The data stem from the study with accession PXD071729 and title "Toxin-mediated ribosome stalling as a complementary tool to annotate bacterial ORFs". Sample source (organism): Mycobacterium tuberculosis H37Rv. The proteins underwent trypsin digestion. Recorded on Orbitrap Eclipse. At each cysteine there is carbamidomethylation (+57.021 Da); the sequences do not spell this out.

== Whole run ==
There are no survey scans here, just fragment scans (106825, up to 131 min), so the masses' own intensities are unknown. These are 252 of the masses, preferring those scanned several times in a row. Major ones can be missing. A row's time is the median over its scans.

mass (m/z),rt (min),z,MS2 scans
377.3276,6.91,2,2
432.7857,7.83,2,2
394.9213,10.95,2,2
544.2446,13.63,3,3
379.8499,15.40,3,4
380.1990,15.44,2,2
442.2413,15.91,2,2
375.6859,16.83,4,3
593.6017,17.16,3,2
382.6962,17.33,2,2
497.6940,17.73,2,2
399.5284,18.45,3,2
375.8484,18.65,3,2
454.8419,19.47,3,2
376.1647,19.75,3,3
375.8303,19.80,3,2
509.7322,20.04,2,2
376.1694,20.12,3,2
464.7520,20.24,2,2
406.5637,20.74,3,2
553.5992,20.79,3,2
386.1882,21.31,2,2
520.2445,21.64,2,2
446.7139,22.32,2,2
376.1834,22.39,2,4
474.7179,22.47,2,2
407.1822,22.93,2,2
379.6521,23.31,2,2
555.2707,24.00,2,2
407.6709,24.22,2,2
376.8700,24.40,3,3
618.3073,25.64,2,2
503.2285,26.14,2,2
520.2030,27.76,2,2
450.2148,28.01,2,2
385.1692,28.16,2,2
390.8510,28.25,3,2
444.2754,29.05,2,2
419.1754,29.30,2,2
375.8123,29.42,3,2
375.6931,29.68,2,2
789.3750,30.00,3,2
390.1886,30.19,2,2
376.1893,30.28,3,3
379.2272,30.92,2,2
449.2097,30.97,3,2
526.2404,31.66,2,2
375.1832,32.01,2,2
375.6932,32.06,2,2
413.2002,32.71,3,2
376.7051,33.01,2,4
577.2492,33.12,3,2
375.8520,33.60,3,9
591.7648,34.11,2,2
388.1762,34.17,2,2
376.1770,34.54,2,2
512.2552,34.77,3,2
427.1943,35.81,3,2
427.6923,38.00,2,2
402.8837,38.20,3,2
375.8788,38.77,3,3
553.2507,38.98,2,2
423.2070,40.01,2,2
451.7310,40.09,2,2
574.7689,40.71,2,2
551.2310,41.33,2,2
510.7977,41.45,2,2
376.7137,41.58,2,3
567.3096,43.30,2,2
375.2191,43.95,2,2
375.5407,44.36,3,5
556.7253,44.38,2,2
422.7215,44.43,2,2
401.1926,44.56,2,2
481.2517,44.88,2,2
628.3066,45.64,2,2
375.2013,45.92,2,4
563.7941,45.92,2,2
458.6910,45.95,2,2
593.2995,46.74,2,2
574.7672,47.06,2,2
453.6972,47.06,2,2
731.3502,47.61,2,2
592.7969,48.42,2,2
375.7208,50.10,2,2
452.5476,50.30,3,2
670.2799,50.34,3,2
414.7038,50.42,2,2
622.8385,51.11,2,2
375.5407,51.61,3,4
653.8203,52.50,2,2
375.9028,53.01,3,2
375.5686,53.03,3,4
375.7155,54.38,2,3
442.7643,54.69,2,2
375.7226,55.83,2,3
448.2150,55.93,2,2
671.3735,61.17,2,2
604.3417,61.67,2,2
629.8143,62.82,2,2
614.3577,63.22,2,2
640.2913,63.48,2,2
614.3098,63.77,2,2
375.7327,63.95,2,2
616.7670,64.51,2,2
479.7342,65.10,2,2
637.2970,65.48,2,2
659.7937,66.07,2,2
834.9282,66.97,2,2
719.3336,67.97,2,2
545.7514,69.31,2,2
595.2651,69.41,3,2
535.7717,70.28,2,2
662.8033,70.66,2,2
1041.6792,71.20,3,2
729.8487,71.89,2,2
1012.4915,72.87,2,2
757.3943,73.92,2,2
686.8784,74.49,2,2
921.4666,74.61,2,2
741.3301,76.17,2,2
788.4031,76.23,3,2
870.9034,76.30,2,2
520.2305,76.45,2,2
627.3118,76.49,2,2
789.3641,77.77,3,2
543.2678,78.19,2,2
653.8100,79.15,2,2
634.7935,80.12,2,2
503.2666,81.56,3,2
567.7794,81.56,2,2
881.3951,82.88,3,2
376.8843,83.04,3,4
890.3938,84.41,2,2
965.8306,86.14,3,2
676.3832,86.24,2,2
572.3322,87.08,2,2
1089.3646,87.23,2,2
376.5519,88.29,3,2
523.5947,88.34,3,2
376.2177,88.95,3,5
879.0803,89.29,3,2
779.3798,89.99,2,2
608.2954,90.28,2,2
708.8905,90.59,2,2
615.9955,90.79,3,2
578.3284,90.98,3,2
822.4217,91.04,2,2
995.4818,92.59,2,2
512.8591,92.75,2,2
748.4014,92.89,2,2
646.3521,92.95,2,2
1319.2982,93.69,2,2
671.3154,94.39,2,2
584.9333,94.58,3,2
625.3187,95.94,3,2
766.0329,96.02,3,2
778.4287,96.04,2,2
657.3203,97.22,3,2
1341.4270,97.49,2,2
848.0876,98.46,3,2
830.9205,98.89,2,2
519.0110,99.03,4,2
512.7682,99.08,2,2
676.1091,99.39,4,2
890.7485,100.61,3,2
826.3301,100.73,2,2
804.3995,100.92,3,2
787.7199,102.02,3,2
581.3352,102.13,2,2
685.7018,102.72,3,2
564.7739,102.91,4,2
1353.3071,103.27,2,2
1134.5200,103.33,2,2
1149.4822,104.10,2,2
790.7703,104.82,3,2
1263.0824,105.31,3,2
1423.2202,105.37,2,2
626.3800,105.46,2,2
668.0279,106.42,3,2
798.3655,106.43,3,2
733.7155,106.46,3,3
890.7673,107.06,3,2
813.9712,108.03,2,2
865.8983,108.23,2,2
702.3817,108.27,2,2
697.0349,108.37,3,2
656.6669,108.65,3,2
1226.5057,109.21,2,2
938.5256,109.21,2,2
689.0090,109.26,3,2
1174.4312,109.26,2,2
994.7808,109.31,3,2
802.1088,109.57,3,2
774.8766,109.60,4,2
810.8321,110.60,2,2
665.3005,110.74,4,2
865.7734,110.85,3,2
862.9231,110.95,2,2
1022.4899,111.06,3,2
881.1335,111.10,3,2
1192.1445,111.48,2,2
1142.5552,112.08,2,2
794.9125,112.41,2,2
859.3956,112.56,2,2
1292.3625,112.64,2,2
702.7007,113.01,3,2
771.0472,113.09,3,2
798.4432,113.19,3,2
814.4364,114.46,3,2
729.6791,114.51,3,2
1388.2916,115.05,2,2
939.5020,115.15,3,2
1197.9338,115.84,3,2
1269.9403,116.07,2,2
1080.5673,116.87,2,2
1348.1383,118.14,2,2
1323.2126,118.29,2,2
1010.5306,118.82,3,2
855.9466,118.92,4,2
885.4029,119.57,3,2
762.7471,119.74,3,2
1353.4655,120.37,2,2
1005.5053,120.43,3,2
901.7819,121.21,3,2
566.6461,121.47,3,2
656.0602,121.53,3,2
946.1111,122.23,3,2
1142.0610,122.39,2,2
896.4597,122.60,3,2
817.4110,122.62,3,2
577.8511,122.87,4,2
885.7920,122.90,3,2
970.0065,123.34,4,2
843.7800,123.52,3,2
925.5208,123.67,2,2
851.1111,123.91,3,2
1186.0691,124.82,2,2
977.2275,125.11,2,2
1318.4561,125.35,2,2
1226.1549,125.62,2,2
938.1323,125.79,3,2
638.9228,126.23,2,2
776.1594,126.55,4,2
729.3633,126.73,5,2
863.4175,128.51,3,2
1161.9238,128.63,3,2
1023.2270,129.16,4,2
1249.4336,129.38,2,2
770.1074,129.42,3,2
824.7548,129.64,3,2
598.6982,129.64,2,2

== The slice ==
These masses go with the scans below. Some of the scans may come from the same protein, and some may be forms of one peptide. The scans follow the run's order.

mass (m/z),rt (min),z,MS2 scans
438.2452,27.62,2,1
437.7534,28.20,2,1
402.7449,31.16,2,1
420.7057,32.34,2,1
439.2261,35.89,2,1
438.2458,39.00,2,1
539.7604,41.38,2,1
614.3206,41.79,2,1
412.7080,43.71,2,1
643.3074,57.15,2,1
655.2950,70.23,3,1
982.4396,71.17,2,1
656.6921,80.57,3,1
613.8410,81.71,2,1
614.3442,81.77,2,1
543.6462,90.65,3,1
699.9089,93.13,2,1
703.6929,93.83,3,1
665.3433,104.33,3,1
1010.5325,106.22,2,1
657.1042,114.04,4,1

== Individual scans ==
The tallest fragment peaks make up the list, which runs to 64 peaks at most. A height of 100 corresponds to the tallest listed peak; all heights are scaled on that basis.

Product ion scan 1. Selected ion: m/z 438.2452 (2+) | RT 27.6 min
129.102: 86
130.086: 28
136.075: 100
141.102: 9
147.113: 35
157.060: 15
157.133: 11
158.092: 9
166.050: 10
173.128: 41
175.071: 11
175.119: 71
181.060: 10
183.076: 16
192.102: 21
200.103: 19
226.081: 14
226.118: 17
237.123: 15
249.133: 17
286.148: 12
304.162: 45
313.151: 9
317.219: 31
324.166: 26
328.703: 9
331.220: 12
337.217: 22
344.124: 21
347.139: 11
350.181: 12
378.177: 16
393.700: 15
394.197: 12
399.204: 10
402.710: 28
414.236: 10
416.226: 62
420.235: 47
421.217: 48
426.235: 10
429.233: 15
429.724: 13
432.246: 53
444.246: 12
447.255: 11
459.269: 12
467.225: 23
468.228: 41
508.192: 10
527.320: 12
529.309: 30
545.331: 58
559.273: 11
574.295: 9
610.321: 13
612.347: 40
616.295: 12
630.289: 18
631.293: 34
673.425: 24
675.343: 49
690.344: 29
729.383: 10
Call: SDKLN(deam)GLK [99%]
Identified fragments: 129.102: y1-18, 130.086: y1-17, 147.113: y1, 175.071: a2, 313.151: b3-18, 317.219: y3, 328.703: y6-17^2+, 337.217: y6^2+, 414.236: y4-18, 426.235: b4-18, 432.246: y4, 444.246: b4, 545.331: y5, 559.273: b5, 616.295: b6, 673.425: y6, 729.383: b7

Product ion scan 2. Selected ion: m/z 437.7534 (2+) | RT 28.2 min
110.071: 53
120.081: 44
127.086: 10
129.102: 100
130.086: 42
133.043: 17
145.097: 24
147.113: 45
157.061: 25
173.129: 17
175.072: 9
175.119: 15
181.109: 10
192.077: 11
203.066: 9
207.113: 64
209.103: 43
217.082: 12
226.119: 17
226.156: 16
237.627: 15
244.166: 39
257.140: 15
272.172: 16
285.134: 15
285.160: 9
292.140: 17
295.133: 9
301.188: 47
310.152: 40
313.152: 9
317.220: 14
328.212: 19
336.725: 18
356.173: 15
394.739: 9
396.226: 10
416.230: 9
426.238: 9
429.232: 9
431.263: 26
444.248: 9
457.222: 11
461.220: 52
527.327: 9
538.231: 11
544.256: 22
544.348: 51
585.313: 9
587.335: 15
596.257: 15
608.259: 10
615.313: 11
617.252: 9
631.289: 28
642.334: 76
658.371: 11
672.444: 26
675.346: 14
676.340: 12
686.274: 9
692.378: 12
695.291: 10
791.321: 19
Against scan 1, this peptide measures about 0.98 Da lighter. Recurring here: that scan's b4, y1 and y3. Shifted by that mass, divided by the ion's charge: scan 1's b6 to 615.313, y4 to 431.263, y5 to 544.348, y6 to 672.444, y6^2+ to 336.725.
Call: SDKLNGLK [99%]
Identified fragments: 129.102: y1-18, 130.086: y1-17, 147.113: y1, 175.072: a2, 203.066: b2, 313.152: b3-18, 317.220: y3, 328.212: y6-17^2+, 336.725: y6^2+, 426.238: b4-18, 431.263: y4, 444.248: b4, 527.327: y5-17, 544.348: y5, 615.313: b6, 672.444: y6
Probably mixed in: TAHFCSM(ox)CGPK/3 at m/z 437.85, with 244.166: y2, 301.188: y3, 310.152: b3, 457.222: b4, 461.220: y4, 608.259: y5, 617.252: b5, 695.291: y6

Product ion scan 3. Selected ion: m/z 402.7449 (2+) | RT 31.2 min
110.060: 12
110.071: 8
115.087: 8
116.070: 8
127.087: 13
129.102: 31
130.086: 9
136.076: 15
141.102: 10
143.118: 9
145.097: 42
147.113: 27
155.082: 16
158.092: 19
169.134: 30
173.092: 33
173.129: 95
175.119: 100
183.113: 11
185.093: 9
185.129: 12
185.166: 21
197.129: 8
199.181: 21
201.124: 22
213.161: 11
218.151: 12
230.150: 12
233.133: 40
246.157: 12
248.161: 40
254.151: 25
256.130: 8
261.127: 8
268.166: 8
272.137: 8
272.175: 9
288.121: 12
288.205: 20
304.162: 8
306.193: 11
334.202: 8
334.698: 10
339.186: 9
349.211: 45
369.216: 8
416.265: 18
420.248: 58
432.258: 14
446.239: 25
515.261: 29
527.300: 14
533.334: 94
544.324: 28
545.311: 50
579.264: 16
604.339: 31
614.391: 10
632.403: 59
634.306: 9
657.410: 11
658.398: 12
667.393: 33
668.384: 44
Call: ATVLATTK [99%]
Identified fragments: 129.102: y1-18, 130.086: y1-17, 145.097: a2, 147.113: y1, 155.082: b2-18, 173.092: b2, 230.150: y2-18, 248.161: y2, 254.151: b3-18, 349.211: y3, 420.248: y4, 533.334: y5, 614.391: y6-18, 632.403: y6

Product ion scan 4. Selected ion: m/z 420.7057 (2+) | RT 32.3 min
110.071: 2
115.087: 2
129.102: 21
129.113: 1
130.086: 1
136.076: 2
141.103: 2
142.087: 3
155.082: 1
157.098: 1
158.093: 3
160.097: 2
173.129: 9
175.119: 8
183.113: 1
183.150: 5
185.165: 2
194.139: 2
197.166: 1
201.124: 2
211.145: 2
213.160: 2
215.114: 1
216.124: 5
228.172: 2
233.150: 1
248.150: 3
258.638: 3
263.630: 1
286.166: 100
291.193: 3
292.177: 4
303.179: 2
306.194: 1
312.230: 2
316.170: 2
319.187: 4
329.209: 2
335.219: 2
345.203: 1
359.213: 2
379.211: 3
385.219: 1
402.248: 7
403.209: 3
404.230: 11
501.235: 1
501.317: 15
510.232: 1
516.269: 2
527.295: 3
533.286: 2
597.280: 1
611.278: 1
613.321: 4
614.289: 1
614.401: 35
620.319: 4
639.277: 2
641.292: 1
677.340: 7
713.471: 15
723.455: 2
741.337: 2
Call: VGSGAFM(ox)R [90%]
Identified fragments: 129.102: a2, 129.113: immonium R, 157.098: b2, 158.093: y1-17, 175.119: y1, 533.286: y5-64, 597.280: y5, 620.319: y6-64, 677.340: y7-64, 741.337: y7
Probably mixed in: KVIVVAGR/2 at m/z 421.29, with 228.172: b2, 303.179: y3, 402.248: y4, 501.317: y5, 614.401: y6, 713.471: y7

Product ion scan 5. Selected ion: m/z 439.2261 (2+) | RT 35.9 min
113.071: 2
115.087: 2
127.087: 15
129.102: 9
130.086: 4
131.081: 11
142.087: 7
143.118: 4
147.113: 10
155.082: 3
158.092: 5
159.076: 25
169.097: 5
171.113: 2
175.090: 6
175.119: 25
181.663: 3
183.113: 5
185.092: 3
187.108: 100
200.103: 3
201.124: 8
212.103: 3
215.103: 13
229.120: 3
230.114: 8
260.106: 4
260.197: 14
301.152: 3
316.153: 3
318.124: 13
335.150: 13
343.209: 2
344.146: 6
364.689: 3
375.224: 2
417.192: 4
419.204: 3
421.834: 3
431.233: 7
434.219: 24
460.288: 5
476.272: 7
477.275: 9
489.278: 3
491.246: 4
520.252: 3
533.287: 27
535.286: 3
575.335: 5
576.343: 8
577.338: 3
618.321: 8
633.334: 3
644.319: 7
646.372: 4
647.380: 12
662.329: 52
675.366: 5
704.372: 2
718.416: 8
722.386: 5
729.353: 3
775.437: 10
Call: AMALGEASK [90%]
Identified fragments: 129.102: y1-18, 130.086: y1-17, 147.113: y1, 175.090: a2, 417.192: y4-17, 434.219: y4, 491.246: y5, 675.366: y7
Probably mixed in: TGAAVTDIK/2 at m/z 438.25, with 159.076: b2, 230.114: b3, 260.197: y2, 301.152: b4, 375.224: y3, 476.272: y4, 646.372: y6

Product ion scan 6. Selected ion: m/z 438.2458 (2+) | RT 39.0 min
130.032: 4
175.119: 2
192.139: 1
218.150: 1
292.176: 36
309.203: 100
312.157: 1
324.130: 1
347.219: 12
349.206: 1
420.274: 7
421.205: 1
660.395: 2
Call: SQDTLLAK [90%]
Identified fragments: 218.150: y2, 660.395: y6

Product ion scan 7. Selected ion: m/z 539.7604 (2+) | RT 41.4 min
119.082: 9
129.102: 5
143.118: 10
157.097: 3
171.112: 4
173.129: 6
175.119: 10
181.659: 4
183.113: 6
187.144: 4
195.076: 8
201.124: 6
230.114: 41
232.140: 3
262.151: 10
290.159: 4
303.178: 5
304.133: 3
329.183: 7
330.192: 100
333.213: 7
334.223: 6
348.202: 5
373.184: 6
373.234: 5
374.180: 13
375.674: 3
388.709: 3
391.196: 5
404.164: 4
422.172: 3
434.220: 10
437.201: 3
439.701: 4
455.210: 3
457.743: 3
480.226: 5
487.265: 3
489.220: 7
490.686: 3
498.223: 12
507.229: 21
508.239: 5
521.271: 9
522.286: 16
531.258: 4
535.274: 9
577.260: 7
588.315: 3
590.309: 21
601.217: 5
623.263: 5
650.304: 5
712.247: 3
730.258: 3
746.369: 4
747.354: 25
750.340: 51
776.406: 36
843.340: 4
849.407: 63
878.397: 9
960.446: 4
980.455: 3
Call: TQVCGVMAGR [99%]
Identified fragments: 175.119: y1, 230.114: b2, 232.140: y2, 303.178: y3, 329.183: b3, 375.674: y7^2+, 434.220: y4, 590.309: y6, 750.340: y7, 849.407: y8, 960.446: y9-17

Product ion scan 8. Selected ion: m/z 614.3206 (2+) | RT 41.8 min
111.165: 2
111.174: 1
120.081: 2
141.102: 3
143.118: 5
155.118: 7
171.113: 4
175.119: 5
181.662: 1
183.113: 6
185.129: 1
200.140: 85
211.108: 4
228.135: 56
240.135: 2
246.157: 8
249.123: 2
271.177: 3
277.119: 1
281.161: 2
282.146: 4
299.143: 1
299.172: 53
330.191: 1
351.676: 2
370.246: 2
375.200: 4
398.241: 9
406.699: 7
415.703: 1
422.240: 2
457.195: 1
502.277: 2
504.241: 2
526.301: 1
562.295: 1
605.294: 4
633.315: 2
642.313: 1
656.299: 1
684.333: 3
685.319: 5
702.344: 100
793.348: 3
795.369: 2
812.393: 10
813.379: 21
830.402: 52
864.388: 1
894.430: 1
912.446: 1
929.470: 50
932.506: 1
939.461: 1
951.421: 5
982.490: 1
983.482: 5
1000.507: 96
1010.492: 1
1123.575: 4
Call: NIAVQPTEEAR [99%]
Identified fragments: 143.118: int(AV-28), 171.113: int(AV), 175.119: y1, 185.129: int(IA), 200.140: a2, 211.108: b2-17, 228.135: b2, 246.157: y2, 271.177: a3, 281.161: b3-18, 282.146: b3-17, 299.172: b3, 351.676: y6^2+, 370.246: a4, 375.200: y3, 398.241: b4, 406.699: y7-18^2+, 415.703: y7^2+, 457.195: int(PTEE), 504.241: y4, 526.301: b5, 605.294: y5, 684.333: y6-18, 685.319: y6-17, 702.344: y6, 812.393: y7-18, 813.379: y7-17, 830.402: y7, 912.446: y8-17, 929.470: y8, 982.490: b9, 983.482: y9-17, 1000.507: y9

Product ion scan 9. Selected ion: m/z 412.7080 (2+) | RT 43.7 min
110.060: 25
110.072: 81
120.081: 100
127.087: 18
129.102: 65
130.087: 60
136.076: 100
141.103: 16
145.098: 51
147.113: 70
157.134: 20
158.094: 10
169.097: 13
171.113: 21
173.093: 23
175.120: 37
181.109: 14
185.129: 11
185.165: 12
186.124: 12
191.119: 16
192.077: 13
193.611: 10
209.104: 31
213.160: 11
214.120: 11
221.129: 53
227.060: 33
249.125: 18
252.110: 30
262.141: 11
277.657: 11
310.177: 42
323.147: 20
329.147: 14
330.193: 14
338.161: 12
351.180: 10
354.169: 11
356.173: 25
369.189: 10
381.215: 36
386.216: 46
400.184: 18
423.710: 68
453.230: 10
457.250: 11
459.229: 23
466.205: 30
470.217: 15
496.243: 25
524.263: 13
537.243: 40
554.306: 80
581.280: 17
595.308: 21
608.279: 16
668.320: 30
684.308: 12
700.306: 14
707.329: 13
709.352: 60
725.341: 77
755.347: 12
Against scan 4, this peptide measures about 16.00 Da lighter. Shared peaks include that scan's y1. Moved by the same mass: that scan's y5 to 581.280, y7 to 725.341.
Call: VGSGAFMR [99%]
Identified fragments: 120.081: immonium F, 129.102: a2, 158.094: y1-17, 175.120: y1, 354.169: y7-18^2+, 453.230: y3, 524.263: y4, 581.280: y5, 668.320: y6, 707.329: y7-18, 725.341: y7
Probably mixed in: ATFAHNVDAYK/3 at m/z 412.87, with 147.113: y1, 173.093: b2, 310.177: y2, 381.215: y3, 496.243: y4, 595.308: y5, 709.352: y6

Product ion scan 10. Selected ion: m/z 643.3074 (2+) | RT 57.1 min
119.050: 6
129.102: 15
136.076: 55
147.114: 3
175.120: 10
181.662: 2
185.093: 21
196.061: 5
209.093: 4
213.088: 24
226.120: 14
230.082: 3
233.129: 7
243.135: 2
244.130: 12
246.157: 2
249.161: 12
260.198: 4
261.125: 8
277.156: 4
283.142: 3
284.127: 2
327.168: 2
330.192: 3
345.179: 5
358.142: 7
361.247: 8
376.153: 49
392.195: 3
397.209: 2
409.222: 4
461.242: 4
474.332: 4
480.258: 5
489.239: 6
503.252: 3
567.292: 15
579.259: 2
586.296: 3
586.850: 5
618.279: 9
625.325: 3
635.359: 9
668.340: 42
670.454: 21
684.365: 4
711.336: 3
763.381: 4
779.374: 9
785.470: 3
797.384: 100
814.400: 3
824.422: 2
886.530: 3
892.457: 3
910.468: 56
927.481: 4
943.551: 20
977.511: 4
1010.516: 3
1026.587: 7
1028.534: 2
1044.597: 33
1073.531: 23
Call: DPYIETSAYAR [99%]
Identified fragments: 136.076: immonium Y, 175.120: y1, 185.093: a2, 213.088: b2, 233.129: int(PY-28), 243.135: int(IE), 246.157: y2, 249.161: int(YI-28), 261.125: int(PY), 277.156: int(YI), 358.142: b3-18, 376.153: b3, 392.195: y3-17, 409.222: y3, 461.242: a4, 480.258: y4, 489.239: b4, 503.252: int(PYIE), 567.292: y5, 618.279: b5, 668.340: y6, 779.374: y7-18, 797.384: y7, 892.457: y8-18, 910.468: y8, 1073.531: y9

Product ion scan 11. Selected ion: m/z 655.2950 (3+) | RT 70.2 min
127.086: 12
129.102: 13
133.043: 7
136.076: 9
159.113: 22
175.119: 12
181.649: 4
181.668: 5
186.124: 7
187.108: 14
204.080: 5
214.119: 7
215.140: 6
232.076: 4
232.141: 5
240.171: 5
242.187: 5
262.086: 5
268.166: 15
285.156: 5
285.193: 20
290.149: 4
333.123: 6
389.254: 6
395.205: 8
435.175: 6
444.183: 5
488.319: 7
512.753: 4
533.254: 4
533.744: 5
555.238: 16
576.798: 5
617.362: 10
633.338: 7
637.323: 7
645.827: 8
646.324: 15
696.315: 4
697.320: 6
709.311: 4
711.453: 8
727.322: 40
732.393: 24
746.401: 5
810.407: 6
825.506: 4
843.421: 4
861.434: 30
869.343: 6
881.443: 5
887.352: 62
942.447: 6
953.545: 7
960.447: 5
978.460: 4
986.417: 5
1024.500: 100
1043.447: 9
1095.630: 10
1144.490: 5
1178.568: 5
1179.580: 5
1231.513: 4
Call: SVLTCATSTGVCATCYGR [99%]
Identified fragments: 133.043: immonium C(cam), 136.076: immonium Y, 159.113: a2, 175.119: y1, 187.108: b2, 232.141: y2, 333.123: int(TCA), 395.205: y3, 435.175: y7-18^2+, 444.183: y7^2+, 555.238: y4, 709.311: y6-18, 727.322: y6, 869.343: y7-18, 887.352: y7, 960.447: b10-18, 978.460: b10, 986.417: y8, 1043.447: y9, 1144.490: y10, 1231.513: y11

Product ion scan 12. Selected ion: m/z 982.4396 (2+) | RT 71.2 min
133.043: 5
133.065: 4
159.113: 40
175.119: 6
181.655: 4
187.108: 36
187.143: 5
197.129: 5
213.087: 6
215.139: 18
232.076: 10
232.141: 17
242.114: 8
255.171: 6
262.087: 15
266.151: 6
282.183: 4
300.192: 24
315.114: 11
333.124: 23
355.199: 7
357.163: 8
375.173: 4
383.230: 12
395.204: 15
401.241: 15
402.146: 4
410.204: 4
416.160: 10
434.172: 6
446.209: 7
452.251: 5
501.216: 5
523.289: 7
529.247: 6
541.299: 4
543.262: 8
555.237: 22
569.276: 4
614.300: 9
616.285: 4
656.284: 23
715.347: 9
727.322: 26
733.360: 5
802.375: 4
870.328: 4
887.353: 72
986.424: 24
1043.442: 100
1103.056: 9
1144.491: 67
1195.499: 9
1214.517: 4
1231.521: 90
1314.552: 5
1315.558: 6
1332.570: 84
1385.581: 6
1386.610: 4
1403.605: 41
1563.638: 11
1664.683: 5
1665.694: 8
The same neutral mass as scan 11, at another charge. Shared peaks include that scan's y3, y4, y6, y7, y8, y9, y10 and y11.
Call: SVLTCATSTGVCATCYGR [99%]
Identified fragments: 133.043: immonium C(cam), 159.113: a2, 175.119: y1, 187.108: b2, 187.143: int(LT-28), 197.129: int(LT-18), 215.139: int(LT), 232.076: int(CA), 232.141: y2, 262.087: int(TC), 282.183: b3-18, 300.192: b3, 315.114: int(TCA-18), 333.124: int(TCA), 357.163: int(LTC-18), 375.173: int(LTC), 383.230: b4-18, 395.204: y3, 401.241: b4, 434.172: int(TCAT), 446.209: int(LTCA), 543.262: b5-18, 555.237: y4, 614.300: b6-18, 656.284: y5, 715.347: b7-18, 727.322: y6, 733.360: b7, 802.375: b8-18, 870.328: y7-17, 887.353: y7, 986.424: y8, 1043.442: y9, 1144.491: y10, 1231.521: y11, 1314.552: y12-18, 1315.558: y12-18 13C, 1332.570: y12, 1403.605: y13, 1563.638: y14, 1664.683: y15, 1665.694: y15 13C

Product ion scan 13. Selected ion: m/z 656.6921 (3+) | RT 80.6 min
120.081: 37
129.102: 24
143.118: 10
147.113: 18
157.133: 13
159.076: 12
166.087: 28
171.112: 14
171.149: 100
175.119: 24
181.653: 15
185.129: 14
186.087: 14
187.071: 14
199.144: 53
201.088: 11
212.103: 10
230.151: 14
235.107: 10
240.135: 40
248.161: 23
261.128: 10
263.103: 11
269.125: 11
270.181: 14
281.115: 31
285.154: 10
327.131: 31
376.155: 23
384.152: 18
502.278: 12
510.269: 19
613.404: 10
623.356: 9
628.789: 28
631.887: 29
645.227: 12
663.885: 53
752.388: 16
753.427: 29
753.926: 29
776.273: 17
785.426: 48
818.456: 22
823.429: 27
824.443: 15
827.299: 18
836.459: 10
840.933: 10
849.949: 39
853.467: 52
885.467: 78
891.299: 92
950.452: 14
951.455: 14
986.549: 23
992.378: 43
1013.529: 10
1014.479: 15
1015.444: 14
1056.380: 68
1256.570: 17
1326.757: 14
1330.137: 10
Call: VVAEGGEPAAGRPVLM(ox)GITK [90%]
Identified fragments: 129.102: y1-18, 147.113: y1, 171.149: a2, 199.144: b2, 230.151: y2-18, 240.135: int(PAA), 248.161: y2, 270.181: b3, 631.887: y13-64^2+, 663.885: y13^2+, 753.427: y16-64^2+, 753.926: y16-64^2+ 13C, 785.426: y16^2+, 849.949: y17^2+, 853.467: y18-64^2+, 885.467: y18^2+, 1326.757: y13

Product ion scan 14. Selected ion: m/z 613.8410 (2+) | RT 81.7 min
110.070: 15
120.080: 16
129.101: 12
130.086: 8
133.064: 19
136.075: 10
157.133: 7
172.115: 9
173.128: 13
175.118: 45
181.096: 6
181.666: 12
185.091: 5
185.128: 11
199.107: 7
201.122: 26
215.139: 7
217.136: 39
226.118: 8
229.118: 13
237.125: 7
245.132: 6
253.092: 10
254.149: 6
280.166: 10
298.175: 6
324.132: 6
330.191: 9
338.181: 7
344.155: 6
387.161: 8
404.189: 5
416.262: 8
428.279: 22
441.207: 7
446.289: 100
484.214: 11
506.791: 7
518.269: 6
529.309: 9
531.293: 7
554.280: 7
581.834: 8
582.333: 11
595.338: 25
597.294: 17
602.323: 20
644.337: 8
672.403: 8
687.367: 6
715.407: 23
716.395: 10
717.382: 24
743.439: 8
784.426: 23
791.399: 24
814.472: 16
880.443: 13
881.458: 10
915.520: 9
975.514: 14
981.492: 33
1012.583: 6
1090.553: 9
Call: VDPTVLADAVAR [99%]
Identified fragments: 175.118: y1, 416.262: y4, 506.791: y10^2+, 531.293: y5, 602.323: y6, 715.407: y7, 814.472: y8, 915.520: y9, 1012.583: y10

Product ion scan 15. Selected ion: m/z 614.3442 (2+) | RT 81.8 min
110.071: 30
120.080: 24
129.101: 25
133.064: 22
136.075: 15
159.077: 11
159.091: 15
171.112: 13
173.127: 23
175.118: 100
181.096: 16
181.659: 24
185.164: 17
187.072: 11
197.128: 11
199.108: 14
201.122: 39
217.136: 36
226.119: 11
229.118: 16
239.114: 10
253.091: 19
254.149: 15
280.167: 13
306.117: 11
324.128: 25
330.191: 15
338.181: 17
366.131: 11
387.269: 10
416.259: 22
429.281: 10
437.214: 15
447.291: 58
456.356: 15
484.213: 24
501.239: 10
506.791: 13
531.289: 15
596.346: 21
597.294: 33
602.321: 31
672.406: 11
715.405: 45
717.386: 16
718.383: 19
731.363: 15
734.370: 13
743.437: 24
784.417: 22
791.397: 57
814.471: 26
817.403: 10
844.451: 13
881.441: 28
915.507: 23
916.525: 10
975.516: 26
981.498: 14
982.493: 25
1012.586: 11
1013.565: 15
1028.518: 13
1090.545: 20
Call: VDPTVLADAVAR via the M+1 peak [99%]
Identified fragments: 175.118: y1, 416.259: y4, 506.791: y10^2+, 531.289: y5, 602.321: y6, 715.405: y7, 814.471: y8, 1012.586: y10

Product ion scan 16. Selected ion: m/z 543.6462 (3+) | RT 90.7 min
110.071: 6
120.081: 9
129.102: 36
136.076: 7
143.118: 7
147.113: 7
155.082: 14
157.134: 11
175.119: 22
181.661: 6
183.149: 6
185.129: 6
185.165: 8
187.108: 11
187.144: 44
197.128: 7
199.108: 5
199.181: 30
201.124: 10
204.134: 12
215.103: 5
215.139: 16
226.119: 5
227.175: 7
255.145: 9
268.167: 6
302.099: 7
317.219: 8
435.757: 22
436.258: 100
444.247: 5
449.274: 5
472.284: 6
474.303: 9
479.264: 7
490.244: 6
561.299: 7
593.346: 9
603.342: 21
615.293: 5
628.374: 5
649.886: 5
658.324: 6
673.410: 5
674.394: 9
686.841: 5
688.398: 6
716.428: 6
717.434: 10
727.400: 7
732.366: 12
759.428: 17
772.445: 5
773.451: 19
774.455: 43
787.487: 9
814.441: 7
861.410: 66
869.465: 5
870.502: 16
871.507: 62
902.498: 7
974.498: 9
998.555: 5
Call: SDKLN(deam)GLKENVIIGK [40%] / SDKLNGLKEN(deam)VIIGK [25%]
Too few site-determining ions to place the modification firmly.
Identified fragments (best match): 129.102: y1-18, 147.113: y1, 187.108: y2-17, 204.134: y2, 317.219: y3, 444.247: b4, 593.346: y11^2+, 649.886: y12^2+, 772.445: y7

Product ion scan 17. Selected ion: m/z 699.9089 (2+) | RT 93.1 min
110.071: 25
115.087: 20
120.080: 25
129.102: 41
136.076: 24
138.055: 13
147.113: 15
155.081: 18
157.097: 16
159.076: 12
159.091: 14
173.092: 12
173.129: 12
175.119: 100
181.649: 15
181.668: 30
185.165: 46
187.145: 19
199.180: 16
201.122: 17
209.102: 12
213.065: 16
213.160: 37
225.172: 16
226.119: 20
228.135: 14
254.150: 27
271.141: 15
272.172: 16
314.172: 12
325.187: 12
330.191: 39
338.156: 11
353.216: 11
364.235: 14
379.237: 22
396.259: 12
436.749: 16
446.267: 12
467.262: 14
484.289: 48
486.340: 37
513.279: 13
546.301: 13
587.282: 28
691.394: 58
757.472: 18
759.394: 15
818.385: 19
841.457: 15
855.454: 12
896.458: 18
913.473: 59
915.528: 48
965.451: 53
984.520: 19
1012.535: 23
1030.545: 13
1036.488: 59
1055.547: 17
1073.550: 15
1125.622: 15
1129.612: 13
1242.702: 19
Call: RLVDVSQDVIVR [99%]
Identified fragments: 175.119: y1, 314.172: int(VDV), 467.262: b4-17, 484.289: b4, 486.340: y4, 691.394: precursor-17^2+, 896.458: b8-17, 913.473: b8, 915.528: y8, 1012.535: b9, 1030.545: y9, 1125.622: b10, 1129.612: y10, 1242.702: y11

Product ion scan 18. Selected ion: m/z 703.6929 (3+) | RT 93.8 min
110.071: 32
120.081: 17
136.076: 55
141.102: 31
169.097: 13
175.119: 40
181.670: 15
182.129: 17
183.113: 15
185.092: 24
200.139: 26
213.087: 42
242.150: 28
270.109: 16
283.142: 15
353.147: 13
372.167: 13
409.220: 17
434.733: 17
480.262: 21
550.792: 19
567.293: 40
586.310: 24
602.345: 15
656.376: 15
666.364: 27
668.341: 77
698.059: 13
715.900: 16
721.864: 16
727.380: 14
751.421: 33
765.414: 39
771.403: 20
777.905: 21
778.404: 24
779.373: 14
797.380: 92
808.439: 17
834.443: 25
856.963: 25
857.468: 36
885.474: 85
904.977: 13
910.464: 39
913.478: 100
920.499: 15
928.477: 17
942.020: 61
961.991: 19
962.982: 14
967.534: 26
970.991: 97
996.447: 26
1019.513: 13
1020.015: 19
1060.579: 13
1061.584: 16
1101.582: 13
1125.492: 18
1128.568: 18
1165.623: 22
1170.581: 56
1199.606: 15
Relative to scan 10, this peptide measures about 823.46 Da heavier. The peaks in common include that scan's y1, y3, y4, y5, y6, y7 and y8. Moved by the same mass: scan 10's b3 to 1199.606 (b11 here).
Call: APDGTLIRDPYIETSAYAR [99%]
Identified fragments: 136.076: immonium Y, 141.102: a2, 169.097: b2, 175.119: y1, 185.092: int(PD-28), 213.087: int(PD), 270.109: int(PDG), 409.220: y3, 480.262: y4, 567.293: y5, 668.341: y6, 777.905: y13^2+, 778.404: y13^2+ 13C, 779.373: y7-18, 797.380: y7, 834.443: y14^2+, 910.464: y8, 913.478: y16^2+, 961.991: y17-18^2+, 970.991: y17^2+, 1019.513: y18^2+, 1020.015: y18^2+ 13C, 1170.581: y10, 1199.606: b11

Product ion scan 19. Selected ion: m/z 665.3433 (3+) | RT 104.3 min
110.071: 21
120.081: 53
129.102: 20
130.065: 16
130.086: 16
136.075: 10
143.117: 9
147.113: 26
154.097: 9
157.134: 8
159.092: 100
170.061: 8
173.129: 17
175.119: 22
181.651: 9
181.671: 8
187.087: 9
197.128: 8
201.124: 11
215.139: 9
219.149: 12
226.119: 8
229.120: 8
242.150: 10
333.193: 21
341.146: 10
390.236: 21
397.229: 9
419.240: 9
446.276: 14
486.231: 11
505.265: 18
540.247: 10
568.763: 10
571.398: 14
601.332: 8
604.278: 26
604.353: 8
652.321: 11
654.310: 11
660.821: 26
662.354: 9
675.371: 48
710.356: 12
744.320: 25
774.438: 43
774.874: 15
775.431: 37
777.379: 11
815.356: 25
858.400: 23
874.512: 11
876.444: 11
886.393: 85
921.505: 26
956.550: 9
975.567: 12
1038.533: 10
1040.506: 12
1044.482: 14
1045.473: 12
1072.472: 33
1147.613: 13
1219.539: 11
Call: GALNHDERNEALVEIWK [99%]
Identified fragments: 110.071: immonium H, 129.102: y1-18, 130.086: y1-17, 147.113: y1, 159.092: immonium W, 242.150: b3, 333.193: y2, 446.276: y3, 568.763: b10^2+, 604.278: b11^2+, 660.821: b12^2+, 710.356: b13^2+, 774.874: b14^2+
Probably mixed in: RVDDEEAAWFVAVDSGVK/3 at m/z 664.99, with 390.236: y4, 486.231: b4, 505.265: y5, 675.371: y7, 744.320: b6, 774.438: y8, 815.356: b7, 886.393: b8, 921.505: y9, 1072.472: b9, 1219.539: b10

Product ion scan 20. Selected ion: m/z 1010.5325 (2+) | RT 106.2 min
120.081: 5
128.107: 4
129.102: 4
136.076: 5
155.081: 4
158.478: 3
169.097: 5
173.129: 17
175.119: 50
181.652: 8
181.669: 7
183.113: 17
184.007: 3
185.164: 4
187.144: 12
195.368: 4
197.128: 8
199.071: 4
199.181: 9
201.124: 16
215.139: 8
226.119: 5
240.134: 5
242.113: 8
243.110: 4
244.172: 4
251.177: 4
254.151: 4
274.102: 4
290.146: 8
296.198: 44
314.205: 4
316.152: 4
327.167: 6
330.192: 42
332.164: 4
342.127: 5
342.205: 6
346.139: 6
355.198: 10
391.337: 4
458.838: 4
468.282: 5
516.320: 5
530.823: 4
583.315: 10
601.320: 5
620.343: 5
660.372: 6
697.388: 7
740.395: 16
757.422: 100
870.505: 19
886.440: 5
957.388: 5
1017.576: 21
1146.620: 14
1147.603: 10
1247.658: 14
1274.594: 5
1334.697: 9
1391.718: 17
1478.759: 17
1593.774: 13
Call: VTIIDSGSTEFLPGSLIDR [99%]
Identified fragments: 120.081: immonium F, 155.081: int(PG), 173.129: a2, 175.119: y1, 183.113: b2-18, 187.144: int(TI-28), 197.128: int(TI-18), 201.124: b2, 215.139: int(TI), 242.113: int(PGS), 290.146: y2, 296.198: b3-18, 314.205: b3, 316.152: int(IDS), 342.205: int(IID), 355.198: int(LPGS), 468.282: int(PGSLI), 516.320: y4, 660.372: y6, 740.395: y7-17, 757.422: y7, 870.505: y8, 1017.576: y9, 1146.620: y10, 1247.658: y11, 1334.697: y12, 1391.718: y13, 1478.759: y14, 1593.774: y15

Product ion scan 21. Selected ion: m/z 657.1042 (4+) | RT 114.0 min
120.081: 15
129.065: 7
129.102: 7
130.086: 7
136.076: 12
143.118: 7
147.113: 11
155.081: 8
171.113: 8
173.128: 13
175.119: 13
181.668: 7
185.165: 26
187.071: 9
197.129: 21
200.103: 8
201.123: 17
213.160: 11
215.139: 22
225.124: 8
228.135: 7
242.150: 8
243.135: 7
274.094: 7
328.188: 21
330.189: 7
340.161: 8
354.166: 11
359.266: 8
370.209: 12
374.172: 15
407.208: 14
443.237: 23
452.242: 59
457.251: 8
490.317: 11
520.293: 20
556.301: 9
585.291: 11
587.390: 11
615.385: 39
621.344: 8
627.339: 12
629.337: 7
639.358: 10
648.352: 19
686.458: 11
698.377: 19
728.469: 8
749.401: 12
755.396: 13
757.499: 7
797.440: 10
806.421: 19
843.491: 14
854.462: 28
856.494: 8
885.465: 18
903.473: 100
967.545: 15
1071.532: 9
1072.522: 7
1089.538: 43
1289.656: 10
Call: LVDIGEAVGIVAAQSIGEPGTQLTMR [99%]
Identified fragments: 143.118: int(IG-28), 155.081: int(PG), 171.113: int(IG), 173.128: int(SI-28), 175.119: y1, 185.165: a2, 187.071: int(GE), 197.129: int(LT-18), 200.103: int(AQ), 201.123: int(SI), 213.160: b2, 215.139: int(LT), 228.135: int(AVG), 242.150: int(QL), 328.188: b3, 370.209: int(VAAQ), 407.208: y3, 443.237: y8-18^2+, 452.242: y8^2+, 520.293: y4, 627.339: b6, 648.352: y5, 698.377: b7, 749.401: y6, 797.440: b8, 806.421: y7, 854.462: b9, 885.465: y8-18, 903.473: y8, 967.545: b10, 1071.532: y10-18, 1072.522: y10-17, 1089.538: y10, 1289.656: y12

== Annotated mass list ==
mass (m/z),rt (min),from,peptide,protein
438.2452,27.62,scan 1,SDKLN(deam)GLK,rpoC
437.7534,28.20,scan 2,SDKLNGLK,rpoC
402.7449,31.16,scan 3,ATVLATTK,Rv1366
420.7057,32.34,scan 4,VGSGAFM(ox)R,deoA
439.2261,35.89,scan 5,AMALGEASK,Rv1366
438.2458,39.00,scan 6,SQDTLLAK,Rv1366
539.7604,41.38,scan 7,TQVCGVMAGR,lat
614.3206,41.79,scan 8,NIAVQPTEEAR,rpoC
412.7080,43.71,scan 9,VGSGAFMR,deoA
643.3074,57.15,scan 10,DPYIETSAYAR,rpoC
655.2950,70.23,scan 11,SVLTCATSTGVCATCYGR,rpoC
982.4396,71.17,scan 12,SVLTCATSTGVCATCYGR,rpoC
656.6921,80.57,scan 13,VVAEGGEPAAGRPVLM(ox)GITK,rpoC
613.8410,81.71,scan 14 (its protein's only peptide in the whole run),VDPTVLADAVAR,esxE (rests on one peptide)
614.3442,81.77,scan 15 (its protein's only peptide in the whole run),VDPTVLADAVAR via the M+1 peak,esxE (rests on one peptide)
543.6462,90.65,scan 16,SDKLN(deam)GLKENVIIGK (only a guess),"rpoC, if the peptide is right"
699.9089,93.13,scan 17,RLVDVSQDVIVR,rpoC
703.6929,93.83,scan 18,APDGTLIRDPYIETSAYAR,rpoC
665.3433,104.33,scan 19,GALNHDERNEALVEIWK,rpoC
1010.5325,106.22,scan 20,VTIIDSGSTEFLPGSLIDR,rpoC
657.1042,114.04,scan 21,LVDIGEAVGIVAAQSIGEPGTQLTMR,rpoC

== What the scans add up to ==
- Scans 1, 2, 8, 10, 11, 12, 13, 17, 18, 19, 20 and 21: 10 peptides of DNA-directed RNA polymerase subunit beta' (rpoC, P9WGY7). These scans cover residues 763-779, 876-887, 905-923, 964-981, 988-1013, 1165-1183, 1193-1212, 1242-1249 and 1269-1279 of its 1316 residues. Scan 16 may belong here too.
- Scans 3, 5 and 6: 3 peptides of Uncharacterized protein Rv1366 (Rv1366, P9WLZ5). These scans cover residues 80-87, 238-246 and 249-256 of its 273 residues.